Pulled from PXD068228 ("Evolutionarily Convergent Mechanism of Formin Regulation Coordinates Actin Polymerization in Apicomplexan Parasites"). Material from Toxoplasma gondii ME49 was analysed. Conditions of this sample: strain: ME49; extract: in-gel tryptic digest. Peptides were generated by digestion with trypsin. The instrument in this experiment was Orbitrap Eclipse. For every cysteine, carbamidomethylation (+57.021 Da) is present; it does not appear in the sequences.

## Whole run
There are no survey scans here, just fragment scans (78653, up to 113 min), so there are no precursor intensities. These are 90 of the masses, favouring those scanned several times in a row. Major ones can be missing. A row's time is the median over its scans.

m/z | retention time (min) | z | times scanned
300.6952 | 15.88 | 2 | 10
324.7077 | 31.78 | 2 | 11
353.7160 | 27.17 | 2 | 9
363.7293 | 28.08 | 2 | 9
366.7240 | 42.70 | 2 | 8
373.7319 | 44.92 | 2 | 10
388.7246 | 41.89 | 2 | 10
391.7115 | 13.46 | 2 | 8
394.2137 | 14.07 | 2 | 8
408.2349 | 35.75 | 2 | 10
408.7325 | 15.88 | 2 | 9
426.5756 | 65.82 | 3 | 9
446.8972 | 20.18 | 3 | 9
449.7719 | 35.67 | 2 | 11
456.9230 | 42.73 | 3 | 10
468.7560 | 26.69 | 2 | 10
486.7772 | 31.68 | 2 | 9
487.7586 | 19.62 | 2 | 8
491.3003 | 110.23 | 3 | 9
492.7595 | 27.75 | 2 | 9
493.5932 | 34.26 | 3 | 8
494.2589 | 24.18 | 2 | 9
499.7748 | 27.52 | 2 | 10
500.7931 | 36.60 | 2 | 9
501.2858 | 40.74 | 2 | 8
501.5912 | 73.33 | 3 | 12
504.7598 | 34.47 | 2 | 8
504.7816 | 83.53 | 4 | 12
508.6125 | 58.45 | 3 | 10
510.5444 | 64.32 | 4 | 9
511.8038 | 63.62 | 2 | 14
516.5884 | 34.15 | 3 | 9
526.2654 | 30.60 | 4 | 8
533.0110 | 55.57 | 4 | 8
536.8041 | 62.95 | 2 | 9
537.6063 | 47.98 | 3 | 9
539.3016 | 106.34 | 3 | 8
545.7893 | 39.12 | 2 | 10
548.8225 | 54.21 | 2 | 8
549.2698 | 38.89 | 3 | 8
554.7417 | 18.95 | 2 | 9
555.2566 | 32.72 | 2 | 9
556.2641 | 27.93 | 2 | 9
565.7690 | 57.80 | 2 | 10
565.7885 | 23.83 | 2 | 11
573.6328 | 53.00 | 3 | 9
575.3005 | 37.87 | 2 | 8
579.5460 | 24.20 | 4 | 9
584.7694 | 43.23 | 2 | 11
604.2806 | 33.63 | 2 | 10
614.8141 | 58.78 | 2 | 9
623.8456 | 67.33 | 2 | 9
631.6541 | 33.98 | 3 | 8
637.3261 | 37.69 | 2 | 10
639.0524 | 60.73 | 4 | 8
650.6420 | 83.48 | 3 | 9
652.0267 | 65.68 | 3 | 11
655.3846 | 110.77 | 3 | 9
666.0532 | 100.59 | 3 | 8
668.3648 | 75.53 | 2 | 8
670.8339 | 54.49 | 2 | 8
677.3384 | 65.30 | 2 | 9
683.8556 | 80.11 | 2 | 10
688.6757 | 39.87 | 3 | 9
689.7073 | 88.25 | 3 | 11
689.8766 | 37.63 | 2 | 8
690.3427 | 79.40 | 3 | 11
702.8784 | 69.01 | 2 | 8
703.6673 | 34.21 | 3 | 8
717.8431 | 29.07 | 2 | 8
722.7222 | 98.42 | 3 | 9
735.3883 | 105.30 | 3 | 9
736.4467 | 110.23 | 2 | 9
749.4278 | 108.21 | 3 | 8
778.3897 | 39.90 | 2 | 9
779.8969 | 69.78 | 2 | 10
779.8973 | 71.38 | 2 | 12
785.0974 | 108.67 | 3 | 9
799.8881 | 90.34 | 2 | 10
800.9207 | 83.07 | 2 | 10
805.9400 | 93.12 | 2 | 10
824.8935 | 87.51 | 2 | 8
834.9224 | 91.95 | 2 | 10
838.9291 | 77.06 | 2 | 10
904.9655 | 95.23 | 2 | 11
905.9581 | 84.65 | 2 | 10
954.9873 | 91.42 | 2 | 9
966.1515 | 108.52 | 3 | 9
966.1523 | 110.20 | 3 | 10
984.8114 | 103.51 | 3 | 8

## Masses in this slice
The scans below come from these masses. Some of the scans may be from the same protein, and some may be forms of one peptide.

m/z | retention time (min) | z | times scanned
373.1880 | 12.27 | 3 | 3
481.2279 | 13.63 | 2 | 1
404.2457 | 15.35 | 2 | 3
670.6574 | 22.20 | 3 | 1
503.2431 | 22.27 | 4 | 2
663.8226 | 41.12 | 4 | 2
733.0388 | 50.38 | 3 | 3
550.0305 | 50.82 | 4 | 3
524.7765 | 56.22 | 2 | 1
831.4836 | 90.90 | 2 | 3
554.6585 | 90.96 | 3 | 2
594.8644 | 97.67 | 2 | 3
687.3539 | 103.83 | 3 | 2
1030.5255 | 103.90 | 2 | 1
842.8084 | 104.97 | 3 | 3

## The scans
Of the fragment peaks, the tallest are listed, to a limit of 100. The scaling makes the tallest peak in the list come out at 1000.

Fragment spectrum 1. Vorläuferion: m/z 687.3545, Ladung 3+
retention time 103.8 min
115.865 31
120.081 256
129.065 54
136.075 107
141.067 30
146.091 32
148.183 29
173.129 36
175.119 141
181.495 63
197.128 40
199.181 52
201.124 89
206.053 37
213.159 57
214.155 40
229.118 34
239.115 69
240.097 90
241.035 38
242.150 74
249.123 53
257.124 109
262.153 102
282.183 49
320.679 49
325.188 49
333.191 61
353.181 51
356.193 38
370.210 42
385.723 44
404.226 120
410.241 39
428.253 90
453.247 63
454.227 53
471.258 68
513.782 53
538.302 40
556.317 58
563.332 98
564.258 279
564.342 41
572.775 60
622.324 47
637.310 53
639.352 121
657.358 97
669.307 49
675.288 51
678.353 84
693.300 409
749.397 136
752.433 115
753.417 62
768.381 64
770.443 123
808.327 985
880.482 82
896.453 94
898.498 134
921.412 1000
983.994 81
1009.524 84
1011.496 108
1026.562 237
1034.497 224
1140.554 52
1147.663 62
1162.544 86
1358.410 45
Top candidate: LSVQQTLQQIIDECAASR
Match confidence: high, 99%
Runners-up: none
Peak assignments:
175.12 → y1
262.15 → y2
333.19 → y3
404.23 → y4
564.26 → y5
693.30 → y6
808.33 → y7
921.41 → y8
1034.50 → y9
201.12 → b2
428.25 → b4
657.36 → b6
770.44 → b7
898.50 → b8
1026.56 → b9
675.29 → y6-H2O
572.78 → y10-H2O^2+
282.18 → b3-H2O
410.24 → b4-H2O
538.30 → b5-H2O
639.35 → b6-H2O
752.43 → b7-H2O
753.42 → b7-NH3
173.13 → a2
214.16 → internal-LQ-CO
229.12 → internal-ID
242.15 → internal-LQ
257.12 → internal-QQ
356.19 → internal-VQQ
370.21 → internal-LQQ
471.26 → internal-QQTL

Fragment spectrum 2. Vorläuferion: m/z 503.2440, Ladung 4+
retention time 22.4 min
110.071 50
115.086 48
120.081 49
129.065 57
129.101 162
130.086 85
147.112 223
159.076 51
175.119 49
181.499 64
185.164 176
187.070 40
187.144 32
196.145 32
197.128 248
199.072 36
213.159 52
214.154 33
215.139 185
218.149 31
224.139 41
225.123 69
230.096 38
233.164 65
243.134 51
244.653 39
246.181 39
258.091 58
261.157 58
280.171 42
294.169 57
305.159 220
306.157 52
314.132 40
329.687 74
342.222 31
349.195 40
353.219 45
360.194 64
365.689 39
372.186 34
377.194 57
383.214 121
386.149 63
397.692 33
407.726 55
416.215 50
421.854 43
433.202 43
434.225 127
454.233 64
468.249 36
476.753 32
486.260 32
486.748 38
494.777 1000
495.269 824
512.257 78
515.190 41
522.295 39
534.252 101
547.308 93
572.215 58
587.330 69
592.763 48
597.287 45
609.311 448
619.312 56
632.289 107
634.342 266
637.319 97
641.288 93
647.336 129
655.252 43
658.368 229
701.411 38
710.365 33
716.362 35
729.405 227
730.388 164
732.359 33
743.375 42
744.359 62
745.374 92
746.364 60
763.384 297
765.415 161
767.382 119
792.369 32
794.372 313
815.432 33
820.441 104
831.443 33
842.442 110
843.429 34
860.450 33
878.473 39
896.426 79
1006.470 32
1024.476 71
Top candidate: APAHPLAAPCGAEGTPEAHR
Match confidence: high, 99%
Runners-up: none
Peak assignments:
175.12 → y1
383.21 → y3
512.26 → y4
609.31 → y5
305.16 → y5^2+
710.37 → y6
767.38 → y7
896.43 → y8
1024.48 → y10
592.76 → y11^2+
641.29 → y12^2+
377.19 → b4
587.33 → b6
294.17 → b6^2+
658.37 → b7
329.69 → b7^2+
729.41 → b8
1006.47 → y10-H2O
701.41 → a8
306.16 → internal-PAH
353.22 → internal-PLAA
386.15 → internal-APCG
515.19 → internal-PCGAE
572.22 → internal-PCGAEG
110.07 → imm. H
Likely co-fragmented peptide: EIESIESAK, charge 2, m/z 503.26; its peaks: y1 147.11, y2 218.15, b2 243.13, y4 434.23, y5 547.31, y6 634.34, y7 763.38

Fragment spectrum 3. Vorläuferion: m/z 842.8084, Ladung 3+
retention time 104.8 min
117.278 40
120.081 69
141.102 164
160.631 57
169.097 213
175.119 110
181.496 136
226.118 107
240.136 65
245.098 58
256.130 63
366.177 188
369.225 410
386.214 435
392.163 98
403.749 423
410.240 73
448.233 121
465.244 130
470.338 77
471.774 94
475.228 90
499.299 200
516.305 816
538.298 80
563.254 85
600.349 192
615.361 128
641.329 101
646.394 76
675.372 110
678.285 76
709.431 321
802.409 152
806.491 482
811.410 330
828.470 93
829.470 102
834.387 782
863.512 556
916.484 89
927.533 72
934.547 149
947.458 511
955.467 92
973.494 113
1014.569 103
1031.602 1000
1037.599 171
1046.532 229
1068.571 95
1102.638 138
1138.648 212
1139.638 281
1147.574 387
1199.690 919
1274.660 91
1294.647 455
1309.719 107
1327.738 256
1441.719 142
Top candidate: SSVSGAGLLGSGLLGAPAPAGPPLLPGGR
Match confidence: fairly high, 90%
Runners-up: none
Peak assignments:
175.12 → y1
386.21 → y4
499.30 → y5
709.43 → y7
806.49 → y8
403.75 → y8^2+
863.51 → y9
934.55 → y10
1031.60 → y11
516.31 → y11^2+
1102.64 → y12
1199.69 → y13
600.35 → y13^2+
973.49 → b12
1014.57 → y11-NH3
256.13 → b3-H2O
641.33 → b8-H2O
1068.57 → b13-H2O
1309.72 → b16-H2O
141.10 → internal-AP-CO
169.10 → internal-AP
226.12 → internal-GAP
240.14 → internal-APA
Likely co-fragmented peptide: M[Oxidation]PFFTVLGVDDWSR, charge 2, m/z 843.40; its peaks: b2 245.10, b3 392.16, y3 448.23, y4 563.25, y5 678.29, y8 947.46, y9 1046.53, y10 1147.57, y11 1294.65, y12 1441.72

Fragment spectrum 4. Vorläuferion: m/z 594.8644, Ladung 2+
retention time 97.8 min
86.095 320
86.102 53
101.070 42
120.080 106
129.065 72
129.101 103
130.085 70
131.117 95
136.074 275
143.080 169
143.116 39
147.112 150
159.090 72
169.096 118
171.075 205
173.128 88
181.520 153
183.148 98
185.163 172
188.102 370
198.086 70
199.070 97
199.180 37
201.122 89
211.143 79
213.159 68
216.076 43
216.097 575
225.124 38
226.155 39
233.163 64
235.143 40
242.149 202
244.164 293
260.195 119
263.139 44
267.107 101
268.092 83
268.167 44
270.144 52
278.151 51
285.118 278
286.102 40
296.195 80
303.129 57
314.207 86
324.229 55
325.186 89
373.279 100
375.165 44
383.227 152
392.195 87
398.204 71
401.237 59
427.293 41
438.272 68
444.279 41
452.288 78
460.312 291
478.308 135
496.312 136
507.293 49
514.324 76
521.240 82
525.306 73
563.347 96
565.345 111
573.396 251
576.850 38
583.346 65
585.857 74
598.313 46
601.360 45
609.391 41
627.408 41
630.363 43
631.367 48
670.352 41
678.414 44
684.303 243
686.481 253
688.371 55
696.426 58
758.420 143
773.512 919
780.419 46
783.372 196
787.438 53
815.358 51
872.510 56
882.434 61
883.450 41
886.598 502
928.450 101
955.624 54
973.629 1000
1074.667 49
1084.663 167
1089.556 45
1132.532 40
Top candidate: NTSLSILSLLK
Match confidence: high, 99%
Runners-up: none
Peak assignments:
147.11 → y1
260.20 → y2
373.28 → y3
460.31 → y4
573.40 → y5
686.48 → y6
773.51 → y7
886.60 → y8
973.63 → y9
1074.67 → y10
216.10 → b2
303.13 → b3
129.10 → y1-H2O
130.09 → y1-NH3
955.62 → y9-H2O
478.31 → y9-H2O^2+
198.09 → b2-H2O
199.07 → b2-NH3
285.12 → b3-H2O
286.10 → b3-NH3
398.20 → b4-H2O
598.31 → b6-H2O
188.10 → a2
585.86 → p-H2O^2+
173.13 → internal-SL-CO
201.12 → internal-SL
296.20 → internal-LSI-H2O
314.21 → internal-LSI
401.24 → internal-SLSI
427.29 → internal-LSIL
86.10 → imm. L/I
Likely co-fragmented peptide: LQPLLQGCLGAWSLPK, charge 3, m/z 594.33; its peaks: b2 242.15, y2 244.16, y4 444.28, b4 452.29, y5 630.36, y7 758.42

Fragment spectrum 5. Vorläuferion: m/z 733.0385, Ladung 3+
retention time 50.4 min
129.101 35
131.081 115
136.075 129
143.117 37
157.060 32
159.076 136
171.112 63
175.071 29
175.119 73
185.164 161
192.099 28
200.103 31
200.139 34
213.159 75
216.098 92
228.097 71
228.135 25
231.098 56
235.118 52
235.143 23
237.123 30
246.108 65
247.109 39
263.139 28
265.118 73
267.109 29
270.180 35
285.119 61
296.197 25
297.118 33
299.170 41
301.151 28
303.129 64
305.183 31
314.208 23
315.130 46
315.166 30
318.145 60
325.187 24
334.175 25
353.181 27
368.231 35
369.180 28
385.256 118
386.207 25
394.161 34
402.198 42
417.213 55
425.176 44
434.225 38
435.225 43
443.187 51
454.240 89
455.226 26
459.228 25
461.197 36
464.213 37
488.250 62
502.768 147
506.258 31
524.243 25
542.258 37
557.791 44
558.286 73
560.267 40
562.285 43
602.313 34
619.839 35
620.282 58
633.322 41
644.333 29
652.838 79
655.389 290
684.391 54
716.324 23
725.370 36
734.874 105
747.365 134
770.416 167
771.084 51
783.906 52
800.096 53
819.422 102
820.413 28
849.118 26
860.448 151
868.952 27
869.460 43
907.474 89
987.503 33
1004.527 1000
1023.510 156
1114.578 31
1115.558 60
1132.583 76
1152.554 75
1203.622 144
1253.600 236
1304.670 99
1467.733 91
Top candidate: SASSQVAVYTAQPHDGGGVPLR
Match confidence: high, 99%
Runners-up: none
Peak assignments:
175.12 → y1
385.26 → y3
655.39 → y7
770.42 → y8
907.47 → y9
454.24 → y9^2+
1004.53 → y10
502.77 → y10^2+
1132.58 → y11
1203.62 → y12
602.31 → y12^2+
1304.67 → y13
652.84 → y13^2+
1467.73 → y14
783.91 → y15^2+
819.42 → y16^2+
868.95 → y17^2+
159.08 → b2
246.11 → b3
461.20 → b5
560.27 → b6
368.23 → y3-NH3
987.50 → y10-NH3
1114.58 → y11-H2O
1115.56 → y11-NH3
557.79 → y11-H2O^2+
558.29 → y11-NH3^2+
725.37 → y14-H2O^2+
860.45 → y17-NH3^2+
228.10 → b3-H2O
315.13 → b4-H2O
443.19 → b5-H2O
542.26 → b6-H2O
131.08 → a2
143.12 → internal-VA-CO
157.06 → internal-SS-H2O
171.11 → internal-VA
175.07 → internal-SS
200.10 → internal-AQ
200.14 → internal-QV-CO
216.10 → internal-SQ
228.14 → internal-QV
235.12 → internal-PH
235.14 → internal-VY-CO
237.12 → internal-YT-CO
247.11 → internal-YT-H2O
263.14 → internal-VY
265.12 → internal-YT
270.18 → internal-VAV
285.12 → internal-SSQ-H2O
299.17 → internal-QVA
301.15 → internal-TAQ
303.13 → internal-SSQ
315.17 → internal-SQV
334.18 → internal-AVY
402.20 → internal-SSQV
435.23 → internal-AVYT
464.21 → internal-YTAQ
136.08 → imm. Y
869.46 → y17^2+ iso1

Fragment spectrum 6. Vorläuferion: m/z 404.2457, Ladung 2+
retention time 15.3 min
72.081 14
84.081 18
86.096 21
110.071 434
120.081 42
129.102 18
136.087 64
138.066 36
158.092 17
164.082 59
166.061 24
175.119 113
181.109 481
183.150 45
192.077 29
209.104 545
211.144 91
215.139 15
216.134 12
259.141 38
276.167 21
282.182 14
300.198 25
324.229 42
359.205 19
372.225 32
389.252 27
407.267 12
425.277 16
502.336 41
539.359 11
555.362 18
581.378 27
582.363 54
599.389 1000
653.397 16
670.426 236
Top candidate: HAPLLTR
Match confidence: high, 99%
Runners-up: none
Peak assignments:
175.12 → y1
276.17 → y2
389.25 → y3
502.34 → y4
599.39 → y5
300.20 → y5^2+
670.43 → y6
209.10 → b2
158.09 → y1-NH3
259.14 → y2-NH3
372.23 → y3-NH3
581.38 → y5-H2O
582.36 → y5-NH3
653.40 → y6-NH3
181.11 → a2
183.15 → internal-PL-CO
211.14 → internal-PL
215.14 → internal-LT
282.18 → internal-APL
324.23 → internal-PLL
425.28 → internal-PLLT
86.10 → imm. L/I
110.07 → imm. H

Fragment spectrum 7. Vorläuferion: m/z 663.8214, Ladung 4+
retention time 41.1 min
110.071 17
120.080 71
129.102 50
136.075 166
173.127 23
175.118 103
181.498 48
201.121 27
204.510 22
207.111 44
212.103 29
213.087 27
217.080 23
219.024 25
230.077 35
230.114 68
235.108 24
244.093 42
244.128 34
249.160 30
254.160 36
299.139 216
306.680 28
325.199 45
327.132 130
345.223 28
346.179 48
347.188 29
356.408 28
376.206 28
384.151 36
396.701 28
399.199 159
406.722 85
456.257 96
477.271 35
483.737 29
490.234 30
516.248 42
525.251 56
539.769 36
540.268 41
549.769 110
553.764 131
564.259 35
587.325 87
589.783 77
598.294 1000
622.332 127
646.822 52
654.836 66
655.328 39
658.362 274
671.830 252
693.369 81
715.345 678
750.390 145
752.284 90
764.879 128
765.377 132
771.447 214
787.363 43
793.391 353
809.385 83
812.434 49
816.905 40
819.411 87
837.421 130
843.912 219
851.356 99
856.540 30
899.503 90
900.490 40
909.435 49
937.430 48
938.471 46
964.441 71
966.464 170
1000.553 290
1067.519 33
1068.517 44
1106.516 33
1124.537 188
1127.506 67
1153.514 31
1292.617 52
Top candidate: RPAPAEAGSETGVSFPGGGDAERPPSR
Match confidence: fairly high, 90%
Runners-up: none
Peak assignments:
175.12 → y1
456.26 → y4
306.68 → y5^2+
812.43 → y7
406.72 → y7^2+
549.77 → y11^2+
598.29 → y12^2+
399.20 → y12^3+
671.83 → y13^2+
715.35 → y14^2+
764.88 → y15^2+
793.39 → y16^2+
843.91 → y17^2+
254.16 → b2
325.20 → b3
622.33 → b6
693.37 → b7
347.19 → b7^2+
750.39 → b8
837.42 → b9
966.46 → b10
483.74 → b10^2+
1067.52 → b11
1124.54 → b12
589.78 → y12-NH3^2+
819.41 → b9-H2O
525.25 → b11-H2O^2+
1106.52 → b12-H2O
553.76 → b12-H2O^2+
1292.62 → b14-H2O
646.82 → b14-H2O^2+
938.47 → a10
207.11 → internal-SF-CO
212.10 → internal-PGG
217.08 → internal-SE
230.08 → internal-GGD
235.11 → internal-SF
244.09 → internal-GDA
244.13 → internal-GVS
384.15 → internal-PGGGD
120.08 → imm. F
765.38 → y15^2+ iso1
1068.52 → b11 iso1
Likely co-fragmented peptide: YYTQLANQAVR, charge 2, m/z 663.84; its peaks: b2 327.13, y3 345.22, y5 587.33, y6 658.36, y7 771.45, y8 899.50, y9 1000.55

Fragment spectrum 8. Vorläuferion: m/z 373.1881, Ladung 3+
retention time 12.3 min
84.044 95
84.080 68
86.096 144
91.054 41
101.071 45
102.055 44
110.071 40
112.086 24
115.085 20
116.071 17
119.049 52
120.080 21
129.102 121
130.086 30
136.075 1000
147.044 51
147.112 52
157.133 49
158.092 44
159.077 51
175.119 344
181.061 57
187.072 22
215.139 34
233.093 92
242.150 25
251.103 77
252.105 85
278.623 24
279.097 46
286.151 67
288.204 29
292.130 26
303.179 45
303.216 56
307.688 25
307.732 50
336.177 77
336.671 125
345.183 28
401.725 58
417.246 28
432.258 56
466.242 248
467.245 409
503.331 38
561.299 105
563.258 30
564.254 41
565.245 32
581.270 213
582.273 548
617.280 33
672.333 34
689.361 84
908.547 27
Top candidate: EDALQEEKR
Match confidence: high, 99%
Runners-up: none
Peak assignments:
175.12 → y1
303.22 → y2
432.26 → y3
561.30 → y4
689.36 → y5
345.18 → y5^2+
401.73 → y6^2+
158.09 → y1-NH3
672.33 → y5-NH3
336.18 → y5-H2O^2+
336.67 → y5-NH3^2+
102.06 → a1
84.04 → imm. E-H2O
84.08 → imm. K-NH3
86.10 → imm. L/I
101.07 → imm. Q
112.09 → imm. R-NH3

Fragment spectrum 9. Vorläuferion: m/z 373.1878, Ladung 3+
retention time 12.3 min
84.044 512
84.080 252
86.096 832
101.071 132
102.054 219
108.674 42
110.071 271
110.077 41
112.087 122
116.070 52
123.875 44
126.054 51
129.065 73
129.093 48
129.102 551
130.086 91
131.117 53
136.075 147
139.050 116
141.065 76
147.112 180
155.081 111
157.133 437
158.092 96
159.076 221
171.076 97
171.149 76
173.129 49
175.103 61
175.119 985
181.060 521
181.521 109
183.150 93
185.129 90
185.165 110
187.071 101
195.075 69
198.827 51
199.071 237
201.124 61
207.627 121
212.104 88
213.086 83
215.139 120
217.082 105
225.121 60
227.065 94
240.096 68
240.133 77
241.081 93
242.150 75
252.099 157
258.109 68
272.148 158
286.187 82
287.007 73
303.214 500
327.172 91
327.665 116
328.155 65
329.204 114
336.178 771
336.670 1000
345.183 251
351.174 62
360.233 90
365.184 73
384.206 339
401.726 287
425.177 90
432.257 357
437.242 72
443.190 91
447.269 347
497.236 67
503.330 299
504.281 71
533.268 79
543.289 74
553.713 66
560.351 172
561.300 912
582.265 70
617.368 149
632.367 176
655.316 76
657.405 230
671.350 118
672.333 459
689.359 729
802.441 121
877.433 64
The same precursor as scan 8 and at about the same time. Recurring here: scan 8's y1, y2, y3, y4, y5, y5^2+ and y6^2+.
Top candidate: EDALQEEKR
Match confidence: high, 99%
Runners-up: none
Peak assignments:
175.12 → y1
303.21 → y2
432.26 → y3
561.30 → y4
689.36 → y5
345.18 → y5^2+
802.44 → y6
401.73 → y6^2+
437.24 → y7^2+
158.09 → y1-NH3
286.19 → y2-NH3
207.63 → y3-H2O^2+
543.29 → y4-H2O
272.15 → y4-H2O^2+
671.35 → y5-H2O
672.33 → y5-NH3
336.18 → y5-H2O^2+
336.67 → y5-NH3^2+
227.07 → b2-H2O
102.05 → a1
217.08 → a2
157.13 → internal-AL-CO
159.08 → internal-DA-CO
185.13 → internal-AL
187.07 → internal-DA
242.15 → internal-LQ
258.11 → internal-QE
84.04 → imm. E-H2O
84.08 → imm. K-NH3
86.10 → imm. L/I
101.07 → imm. Q
112.09 → imm. R-NH3

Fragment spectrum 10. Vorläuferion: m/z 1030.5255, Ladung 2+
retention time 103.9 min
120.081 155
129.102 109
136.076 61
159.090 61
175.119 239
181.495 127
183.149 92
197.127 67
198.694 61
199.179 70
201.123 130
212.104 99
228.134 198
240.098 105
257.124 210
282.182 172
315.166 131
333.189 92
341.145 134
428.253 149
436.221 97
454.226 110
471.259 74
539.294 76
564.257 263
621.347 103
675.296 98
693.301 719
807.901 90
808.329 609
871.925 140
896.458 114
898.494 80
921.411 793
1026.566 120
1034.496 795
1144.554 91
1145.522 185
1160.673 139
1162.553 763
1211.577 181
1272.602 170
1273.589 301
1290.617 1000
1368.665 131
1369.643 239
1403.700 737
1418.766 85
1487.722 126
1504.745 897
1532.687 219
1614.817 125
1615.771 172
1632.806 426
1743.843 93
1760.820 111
Same neutral mass as scan 1, in a different charge state and at about the same time. Shared peaks include scan 1's b9, y1, y3, y5, y6, y7, y8 and y9.
Top candidate: LSVQQTLQQIIDECAASR
Match confidence: high, 99%
Runners-up: none
Peak assignments:
175.12 → y1
333.19 → y3
564.26 → y5
693.30 → y6
808.33 → y7
921.41 → y8
1034.50 → y9
1162.55 → y10
1290.62 → y11
1403.70 → y12
1504.75 → y13
1632.81 → y14
201.12 → b2
428.25 → b4
898.49 → b8
1026.57 → b9
675.30 → y6-H2O
1144.55 → y10-H2O
1145.52 → y10-NH3
1272.60 → y11-H2O
1273.59 → y11-NH3
1487.72 → y13-NH3
1615.77 → y14-NH3
807.90 → y14-H2O^2+
1743.84 → y15-NH3
871.93 → y15-H2O^2+
282.18 → b3-H2O
228.13 → internal-VQ
257.12 → internal-QQ
315.17 → internal-SVQ
471.26 → internal-QQTL

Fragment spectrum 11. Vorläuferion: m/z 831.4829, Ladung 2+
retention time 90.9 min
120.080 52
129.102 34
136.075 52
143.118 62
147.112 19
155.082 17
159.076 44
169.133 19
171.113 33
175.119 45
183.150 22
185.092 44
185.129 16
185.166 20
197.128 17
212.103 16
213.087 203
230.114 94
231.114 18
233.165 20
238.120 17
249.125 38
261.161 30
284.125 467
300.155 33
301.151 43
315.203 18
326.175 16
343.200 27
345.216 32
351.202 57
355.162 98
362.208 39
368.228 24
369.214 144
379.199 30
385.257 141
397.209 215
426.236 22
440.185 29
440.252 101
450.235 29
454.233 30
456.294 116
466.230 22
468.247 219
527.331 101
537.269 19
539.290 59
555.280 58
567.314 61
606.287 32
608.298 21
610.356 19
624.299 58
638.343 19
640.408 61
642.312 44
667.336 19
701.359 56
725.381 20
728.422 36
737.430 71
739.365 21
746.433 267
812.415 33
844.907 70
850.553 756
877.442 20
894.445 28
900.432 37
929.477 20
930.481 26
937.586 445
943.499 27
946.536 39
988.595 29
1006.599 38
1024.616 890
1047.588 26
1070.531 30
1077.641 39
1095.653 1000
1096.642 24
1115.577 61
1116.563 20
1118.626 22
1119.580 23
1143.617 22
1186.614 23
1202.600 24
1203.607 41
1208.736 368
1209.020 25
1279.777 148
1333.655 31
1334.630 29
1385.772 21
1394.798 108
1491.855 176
Top candidate: AVPDALASSPLLAAPLR
Match confidence: high, 99%
Runners-up: none
Peak assignments:
175.12 → y1
385.26 → y3
456.29 → y4
527.33 → y5
640.41 → y6
850.55 → y8
937.59 → y9
1024.62 → y10
1095.65 → y11
1208.74 → y12
1279.78 → y13
1394.80 → y14
1491.86 → y15
746.43 → y15^2+
171.11 → b2
454.23 → b5
567.31 → b6
725.38 → b8
812.42 → b9
368.23 → y3-NH3
1006.60 → y10-H2O
1077.64 → y11-H2O
737.43 → y15-H2O^2+
143.12 → a2
426.24 → a5
159.08 → internal-AS
169.13 → internal-VP-CO
185.09 → internal-SP
185.13 → internal-AL
197.13 → internal-VP
213.09 → internal-PD
284.13 → internal-PDA
300.16 → internal-DAL
343.20 → internal-ALAS
397.21 → internal-PDAL
468.25 → internal-PDALA
555.28 → internal-PDALAS

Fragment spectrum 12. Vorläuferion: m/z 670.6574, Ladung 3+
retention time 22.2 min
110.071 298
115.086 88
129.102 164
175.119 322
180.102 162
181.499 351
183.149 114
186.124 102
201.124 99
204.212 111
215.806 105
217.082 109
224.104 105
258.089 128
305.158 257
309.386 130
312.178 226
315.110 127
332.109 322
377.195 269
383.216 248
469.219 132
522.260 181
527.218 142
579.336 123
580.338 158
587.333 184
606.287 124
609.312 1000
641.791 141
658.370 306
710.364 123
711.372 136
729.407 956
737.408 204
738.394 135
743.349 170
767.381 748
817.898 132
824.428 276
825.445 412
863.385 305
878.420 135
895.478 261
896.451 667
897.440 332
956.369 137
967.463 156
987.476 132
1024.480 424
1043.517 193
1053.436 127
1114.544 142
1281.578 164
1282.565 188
The same neutral mass as scan 2, in a different charge state and at about the same time. Recurring here: scan 2's b8, y1, y3, y5, y5^2+, y6, y7 and y10.
Top candidate: APAHPLAAPCGAEGTPEAHR
Match confidence: high, 99%
Runners-up: none
Peak assignments:
175.12 → y1
312.18 → y2
383.22 → y3
609.31 → y5
305.16 → y5^2+
710.36 → y6
767.38 → y7
967.46 → y9
1024.48 → y10
1281.58 → y12
377.20 → b4
587.33 → b6
658.37 → b7
729.41 → b8
1043.52 → b11
522.26 → b11^2+
1114.54 → b12
878.42 → y8-H2O
258.09 → internal-PC
315.11 → internal-PCG
110.07 → imm. H

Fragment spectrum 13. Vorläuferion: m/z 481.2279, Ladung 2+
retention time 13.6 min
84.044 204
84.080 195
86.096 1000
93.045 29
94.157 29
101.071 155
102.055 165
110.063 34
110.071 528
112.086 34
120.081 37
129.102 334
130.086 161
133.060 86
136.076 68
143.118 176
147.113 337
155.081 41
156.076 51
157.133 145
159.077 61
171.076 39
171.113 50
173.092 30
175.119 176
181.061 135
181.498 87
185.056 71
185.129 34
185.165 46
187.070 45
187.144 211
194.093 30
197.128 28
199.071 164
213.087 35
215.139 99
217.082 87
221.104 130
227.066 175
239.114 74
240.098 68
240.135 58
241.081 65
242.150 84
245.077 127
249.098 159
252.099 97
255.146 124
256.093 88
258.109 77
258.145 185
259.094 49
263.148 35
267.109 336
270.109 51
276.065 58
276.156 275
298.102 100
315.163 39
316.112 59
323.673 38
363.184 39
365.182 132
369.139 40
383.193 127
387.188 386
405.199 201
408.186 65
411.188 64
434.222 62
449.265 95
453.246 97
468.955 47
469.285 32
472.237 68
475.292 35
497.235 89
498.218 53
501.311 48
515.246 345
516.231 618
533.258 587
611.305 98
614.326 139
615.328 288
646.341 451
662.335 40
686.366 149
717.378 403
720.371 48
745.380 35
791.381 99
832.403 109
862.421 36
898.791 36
Against scan 9, the neutral mass is about 156.10 Da lighter. Moved by the same mass: that scan's y2 to 147.11 (y1 here), y3 to 276.16 (y2 here), y4 to 405.20 (y3 here), y5 to 533.26 (y4 here), y6 to 646.34 (y5 here).
Top candidate: EDALQEEK
Match confidence: high, 99%
Runners-up: none
Peak assignments:
147.11 → y1
276.16 → y2
405.20 → y3
533.26 → y4
646.34 → y5
323.67 → y5^2+
717.38 → y6
832.40 → y7
245.08 → b2
316.11 → b3
129.10 → y1-H2O
130.09 → y1-NH3
258.15 → y2-H2O
387.19 → y3-H2O
515.25 → y4-H2O
516.23 → y4-NH3
315.16 → y5-NH3^2+
227.07 → b2-H2O
298.10 → b3-H2O
411.19 → b4-H2O
102.06 → a1
217.08 → a2
157.13 → internal-AL-CO
159.08 → internal-DA-CO
185.13 → internal-AL
187.07 → internal-DA
240.10 → internal-QE-H2O
241.08 → internal-EE-H2O
242.15 → internal-LQ
258.11 → internal-QE
259.09 → internal-EE
84.04 → imm. E-H2O
84.08 → imm. K-NH3
86.10 → imm. L/I
101.07 → imm. Q

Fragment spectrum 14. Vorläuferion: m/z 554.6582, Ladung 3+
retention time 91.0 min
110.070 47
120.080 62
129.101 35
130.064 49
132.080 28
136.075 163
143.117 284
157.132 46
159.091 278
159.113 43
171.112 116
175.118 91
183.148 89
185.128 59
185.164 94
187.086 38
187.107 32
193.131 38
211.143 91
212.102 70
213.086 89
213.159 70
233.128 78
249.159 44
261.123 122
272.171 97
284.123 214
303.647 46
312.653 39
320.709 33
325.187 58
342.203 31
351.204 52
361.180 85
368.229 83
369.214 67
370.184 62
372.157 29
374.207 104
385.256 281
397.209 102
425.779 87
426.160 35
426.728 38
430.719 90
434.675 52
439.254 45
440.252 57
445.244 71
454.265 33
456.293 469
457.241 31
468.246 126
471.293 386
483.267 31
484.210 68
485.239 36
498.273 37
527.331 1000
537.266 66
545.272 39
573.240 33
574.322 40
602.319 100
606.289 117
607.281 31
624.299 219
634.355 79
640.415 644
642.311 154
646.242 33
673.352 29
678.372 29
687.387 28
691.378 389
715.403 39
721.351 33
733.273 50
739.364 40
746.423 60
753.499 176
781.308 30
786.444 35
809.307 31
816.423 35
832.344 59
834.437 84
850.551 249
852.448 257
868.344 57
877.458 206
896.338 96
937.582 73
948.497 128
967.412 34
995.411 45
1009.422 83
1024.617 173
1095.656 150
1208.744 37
The same neutral mass as scan 11, in a different charge state and at about the same time. The peaks in common include scan 11's y5, y6, y8, y9, y10, y11, y12 and y15^2+.
Top candidate: AVPDALASSPLLAAPLR
Match confidence: high, 99%
Runners-up: none
Peak assignments:
175.12 → y1
385.26 → y3
193.13 → y3^2+
456.29 → y4
527.33 → y5
640.42 → y6
320.71 → y6^2+
753.50 → y7
850.55 → y8
425.78 → y8^2+
937.58 → y9
1024.62 → y10
1095.66 → y11
1208.74 → y12
746.42 → y15^2+
171.11 → b2
368.23 → y3-NH3
143.12 → a2
284.12 → internal-PDA
397.21 → internal-PDAL
468.25 → internal-PDALA

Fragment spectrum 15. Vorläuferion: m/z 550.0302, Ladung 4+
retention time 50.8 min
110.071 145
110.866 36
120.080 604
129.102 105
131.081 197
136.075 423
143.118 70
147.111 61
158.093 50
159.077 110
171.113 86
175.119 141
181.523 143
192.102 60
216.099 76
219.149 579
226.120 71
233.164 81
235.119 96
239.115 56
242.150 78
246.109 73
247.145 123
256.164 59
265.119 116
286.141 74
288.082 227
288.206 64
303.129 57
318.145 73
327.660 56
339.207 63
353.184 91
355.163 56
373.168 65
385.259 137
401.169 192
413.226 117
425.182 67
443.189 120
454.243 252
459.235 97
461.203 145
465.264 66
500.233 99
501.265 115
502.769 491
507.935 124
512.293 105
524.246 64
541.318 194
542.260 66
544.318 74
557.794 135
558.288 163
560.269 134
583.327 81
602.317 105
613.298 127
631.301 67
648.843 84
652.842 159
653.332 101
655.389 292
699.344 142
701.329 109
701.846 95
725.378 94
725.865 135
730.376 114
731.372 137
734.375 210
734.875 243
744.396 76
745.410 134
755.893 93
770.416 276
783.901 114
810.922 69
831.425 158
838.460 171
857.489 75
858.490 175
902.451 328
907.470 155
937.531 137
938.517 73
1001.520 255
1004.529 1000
Same neutral mass as scan 5, at another charge and at about the same time. The peaks in common include scan 5's y8, y9, y9^2+, y10, y10^2+, y12^2+, y13^2+ and y15^2+.
Top candidate: SASSQVAVYTAQPHDGGGVPLR
Match confidence: high, 99%
Runners-up: none
Peak assignments:
175.12 → y1
288.21 → y2
385.26 → y3
655.39 → y7
770.42 → y8
907.47 → y9
454.24 → y9^2+
1004.53 → y10
502.77 → y10^2+
602.32 → y12^2+
652.84 → y13^2+
734.38 → y14^2+
783.90 → y15^2+
159.08 → b2
246.11 → b3
461.20 → b5
560.27 → b6
631.30 → b7
730.38 → b8
158.09 → y1-NH3
557.79 → y11-H2O^2+
558.29 → y11-NH3^2+
725.38 → y14-H2O^2+
725.87 → y14-NH3^2+
810.92 → y16-NH3^2+
443.19 → b5-H2O
542.26 → b6-H2O
613.30 → b7-H2O
131.08 → a2
143.12 → internal-VA-CO
171.11 → internal-VA
216.10 → internal-SQ
226.12 → internal-QP
235.12 → internal-PH
265.12 → internal-YT
303.13 → internal-SSQ
110.07 → imm. H
136.08 → imm. Y
734.88 → y14^2+ iso1

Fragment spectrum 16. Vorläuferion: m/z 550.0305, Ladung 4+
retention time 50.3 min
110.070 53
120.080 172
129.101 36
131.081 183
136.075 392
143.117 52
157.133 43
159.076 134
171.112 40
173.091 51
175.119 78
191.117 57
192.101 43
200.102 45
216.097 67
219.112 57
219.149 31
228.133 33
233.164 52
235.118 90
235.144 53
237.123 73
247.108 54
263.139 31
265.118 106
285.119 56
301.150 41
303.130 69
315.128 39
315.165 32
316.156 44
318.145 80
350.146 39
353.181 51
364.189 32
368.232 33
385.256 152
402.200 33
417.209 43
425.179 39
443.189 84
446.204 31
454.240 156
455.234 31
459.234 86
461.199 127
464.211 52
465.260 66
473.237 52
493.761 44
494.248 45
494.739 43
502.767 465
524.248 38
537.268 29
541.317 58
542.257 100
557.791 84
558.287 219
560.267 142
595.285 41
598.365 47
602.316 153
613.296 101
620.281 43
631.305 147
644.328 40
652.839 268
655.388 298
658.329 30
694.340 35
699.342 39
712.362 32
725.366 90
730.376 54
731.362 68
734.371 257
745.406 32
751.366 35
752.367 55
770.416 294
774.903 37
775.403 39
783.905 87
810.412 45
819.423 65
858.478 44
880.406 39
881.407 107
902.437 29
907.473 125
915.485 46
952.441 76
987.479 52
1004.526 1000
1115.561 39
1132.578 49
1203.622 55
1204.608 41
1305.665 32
The same neutral mass as scan 5, in a different charge state and at about the same time. Recurring here: that scan's y10, y10^2+, y11, y12, y12^2+, y13^2+, y15^2+ and y16^2+.
Top candidate: SASSQVAVYTAQPHDGGGVPLR
Match confidence: high, 99%
Runners-up: none
Peak assignments:
175.12 → y1
385.26 → y3
598.37 → y6
655.39 → y7
770.42 → y8
907.47 → y9
454.24 → y9^2+
1004.53 → y10
502.77 → y10^2+
1132.58 → y11
1203.62 → y12
602.32 → y12^2+
652.84 → y13^2+
734.37 → y14^2+
783.91 → y15^2+
819.42 → y16^2+
159.08 → b2
461.20 → b5
560.27 → b6
631.31 → b7
730.38 → b8
368.23 → y3-NH3
493.76 → y10-H2O^2+
494.25 → y10-NH3^2+
1115.56 → y11-NH3
557.79 → y11-H2O^2+
558.29 → y11-NH3^2+
644.33 → y13-NH3^2+
725.37 → y14-H2O^2+
774.90 → y15-H2O^2+
810.41 → y16-H2O^2+
315.13 → b4-H2O
443.19 → b5-H2O
542.26 → b6-H2O
613.30 → b7-H2O
712.36 → b8-H2O
131.08 → a2
143.12 → internal-VA-CO
171.11 → internal-VA
173.09 → internal-TA
200.10 → internal-AQ
216.10 → internal-SQ
228.13 → internal-QV
235.12 → internal-PH
235.14 → internal-VY-CO
237.12 → internal-YT-CO
247.11 → internal-YT-H2O
263.14 → internal-VY
265.12 → internal-YT
285.12 → internal-SSQ-H2O
301.15 → internal-TAQ
303.13 → internal-SSQ
315.17 → internal-SQV
350.15 → internal-PHD
364.19 → internal-VYT
402.20 → internal-SSQV
464.21 → internal-YTAQ
110.07 → imm. H
136.08 → imm. Y
775.40 → y15-H2O^2+ iso1

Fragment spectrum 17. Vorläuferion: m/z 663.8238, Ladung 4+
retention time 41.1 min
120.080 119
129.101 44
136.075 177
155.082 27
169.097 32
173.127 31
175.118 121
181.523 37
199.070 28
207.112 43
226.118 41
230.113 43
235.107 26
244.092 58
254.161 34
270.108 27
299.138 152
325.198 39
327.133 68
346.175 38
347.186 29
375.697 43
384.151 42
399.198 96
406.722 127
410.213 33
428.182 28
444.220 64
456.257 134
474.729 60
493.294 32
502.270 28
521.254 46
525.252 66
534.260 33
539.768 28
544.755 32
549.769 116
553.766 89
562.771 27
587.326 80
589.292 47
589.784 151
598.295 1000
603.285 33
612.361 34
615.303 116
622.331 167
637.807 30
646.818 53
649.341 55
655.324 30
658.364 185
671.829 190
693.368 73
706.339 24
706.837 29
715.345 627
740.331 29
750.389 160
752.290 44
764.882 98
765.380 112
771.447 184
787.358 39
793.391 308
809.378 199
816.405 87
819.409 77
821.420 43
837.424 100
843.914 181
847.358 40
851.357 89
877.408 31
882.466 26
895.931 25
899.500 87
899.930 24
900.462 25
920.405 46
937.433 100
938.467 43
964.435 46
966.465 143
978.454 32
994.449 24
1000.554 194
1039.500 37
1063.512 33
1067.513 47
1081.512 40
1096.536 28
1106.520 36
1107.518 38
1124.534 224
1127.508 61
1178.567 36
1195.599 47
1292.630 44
The same precursor as scan 7 and at about the same time. Recurring here: that scan's y11^2+, y12^2+, y12^3+, y13^2+, y14^2+, y15^2+, y16^2+ and y17^2+.
Top candidate: RPAPAEAGSETGVSFPGGGDAERPPSR
Match confidence: high, 99%
Runners-up: none
Peak assignments:
175.12 → y1
456.26 → y4
612.36 → y5
406.72 → y7^2+
521.25 → y10^2+
549.77 → y11^2+
598.30 → y12^2+
399.20 → y12^3+
671.83 → y13^2+
715.35 → y14^2+
764.88 → y15^2+
793.39 → y16^2+
843.91 → y17^2+
254.16 → b2
325.20 → b3
493.29 → b5
622.33 → b6
693.37 → b7
347.19 → b7^2+
750.39 → b8
375.70 → b8^2+
837.42 → b9
966.47 → b10
1067.51 → b11
534.26 → b11^2+
1124.53 → b12
562.77 → b12^2+
1081.51 → y11-NH3
589.29 → y12-H2O^2+
589.78 → y12-NH3^2+
706.34 → y14-H2O^2+
706.84 → y14-NH3^2+
899.93 → y18-NH3^2+
819.41 → b9-H2O
410.21 → b9-H2O^2+
474.73 → b10-H2O^2+
525.25 → b11-H2O^2+
1106.52 → b12-H2O
1107.52 → b12-NH3
553.77 → b12-H2O^2+
1292.63 → b14-H2O
646.82 → b14-H2O^2+
938.47 → a10
1096.54 → a12
155.08 → internal-PG
169.10 → internal-PA
207.11 → internal-SF-CO
235.11 → internal-SF
244.09 → internal-GDA
384.15 → internal-PGGGD
120.08 → imm. F
765.38 → y15^2+ iso1
Likely co-fragmented peptide: YYTQLANQAVR, charge 2, m/z 663.84; its peaks: b2 327.13, b3 428.18, y5 587.33, y6 658.36, y7 771.45, y9 1000.55

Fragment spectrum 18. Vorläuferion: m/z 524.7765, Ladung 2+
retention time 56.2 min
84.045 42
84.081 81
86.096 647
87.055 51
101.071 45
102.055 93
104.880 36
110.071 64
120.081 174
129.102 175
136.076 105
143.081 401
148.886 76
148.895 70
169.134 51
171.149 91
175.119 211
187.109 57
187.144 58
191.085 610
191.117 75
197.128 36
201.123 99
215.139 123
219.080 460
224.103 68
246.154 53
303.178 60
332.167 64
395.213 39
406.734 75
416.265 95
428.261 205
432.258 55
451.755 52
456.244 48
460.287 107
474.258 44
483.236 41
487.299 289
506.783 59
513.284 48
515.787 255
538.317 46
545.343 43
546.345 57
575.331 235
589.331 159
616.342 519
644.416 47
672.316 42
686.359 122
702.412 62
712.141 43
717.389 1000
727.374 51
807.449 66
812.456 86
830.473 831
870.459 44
Top candidate: SMLTEALQR
Match confidence: high, 99%
Runners-up: none
Peak assignments:
175.12 → y1
303.18 → y2
416.27 → y3
487.30 → y4
616.34 → y5
717.39 → y6
830.47 → y7
219.08 → b2
332.17 → b3
812.46 → y7-H2O
406.73 → y7-H2O^2+
191.09 → a2
187.14 → internal-LT-CO
197.13 → internal-LT-H2O
215.14 → internal-LT
84.05 → imm. E-H2O
86.10 → imm. L/I
101.07 → imm. Q
102.06 → imm. E

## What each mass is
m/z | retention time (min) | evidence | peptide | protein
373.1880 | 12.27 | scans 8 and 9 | EDALQEEKR | ROP14
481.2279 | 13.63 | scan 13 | EDALQEEK | ROP14
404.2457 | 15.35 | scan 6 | HAPLLTR | ROP14
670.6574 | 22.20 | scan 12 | APAHPLAAPCGAEGTPEAHR | Uncharacterized protein (S8GUS3)
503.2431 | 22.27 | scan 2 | APAHPLAAPCGAEGTPEAHR | Uncharacterized protein (S8GUS3)
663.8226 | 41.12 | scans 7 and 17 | RPAPAEAGSETGVSFPGGGDAERPPSR | Uncharacterized protein (S8GUS3)
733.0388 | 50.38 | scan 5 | SASSQVAVYTAQPHDGGGVPLR | ROP14
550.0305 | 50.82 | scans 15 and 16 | SASSQVAVYTAQPHDGGGVPLR | ROP14
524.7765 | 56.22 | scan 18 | SMLTEALQR | Uncharacterized protein (S8GUS3)
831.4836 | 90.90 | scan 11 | AVPDALASSPLLAAPLR | Uncharacterized protein (S8GUS3)
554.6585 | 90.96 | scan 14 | AVPDALASSPLLAAPLR | Uncharacterized protein (S8GUS3)
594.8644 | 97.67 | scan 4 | NTSLSILSLLK | Uncharacterized protein (S8GUS3)
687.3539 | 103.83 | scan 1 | LSVQQTLQQIIDECAASR | Uncharacterized protein (S8GUS3)
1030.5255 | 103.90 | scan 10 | LSVQQTLQQIIDECAASR | Uncharacterized protein (S8GUS3)
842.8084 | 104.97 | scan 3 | SSVSGAGLLGSGLLGAPAPAGPPLLPGGR | Uncharacterized protein (S8GUS3)

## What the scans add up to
- Scans 1, 2, 3, 4, 7, 10, 11, 12, 14, 17 and 18: 7 peptides of Uncharacterized protein (TGME49_209108, S8GUS3). These scans cover residues 34-51, 175-212, 255-300, 324-343 and 349-357 of its 400 residues.
- Scans 5, 6, 8, 9, 13, 15 and 16: 4 peptides of Rhoptry protein ROP14 (ROP14, A0A125YXB1). These scans cover residues 960-968 and 1028-1056 of its 1061 residues.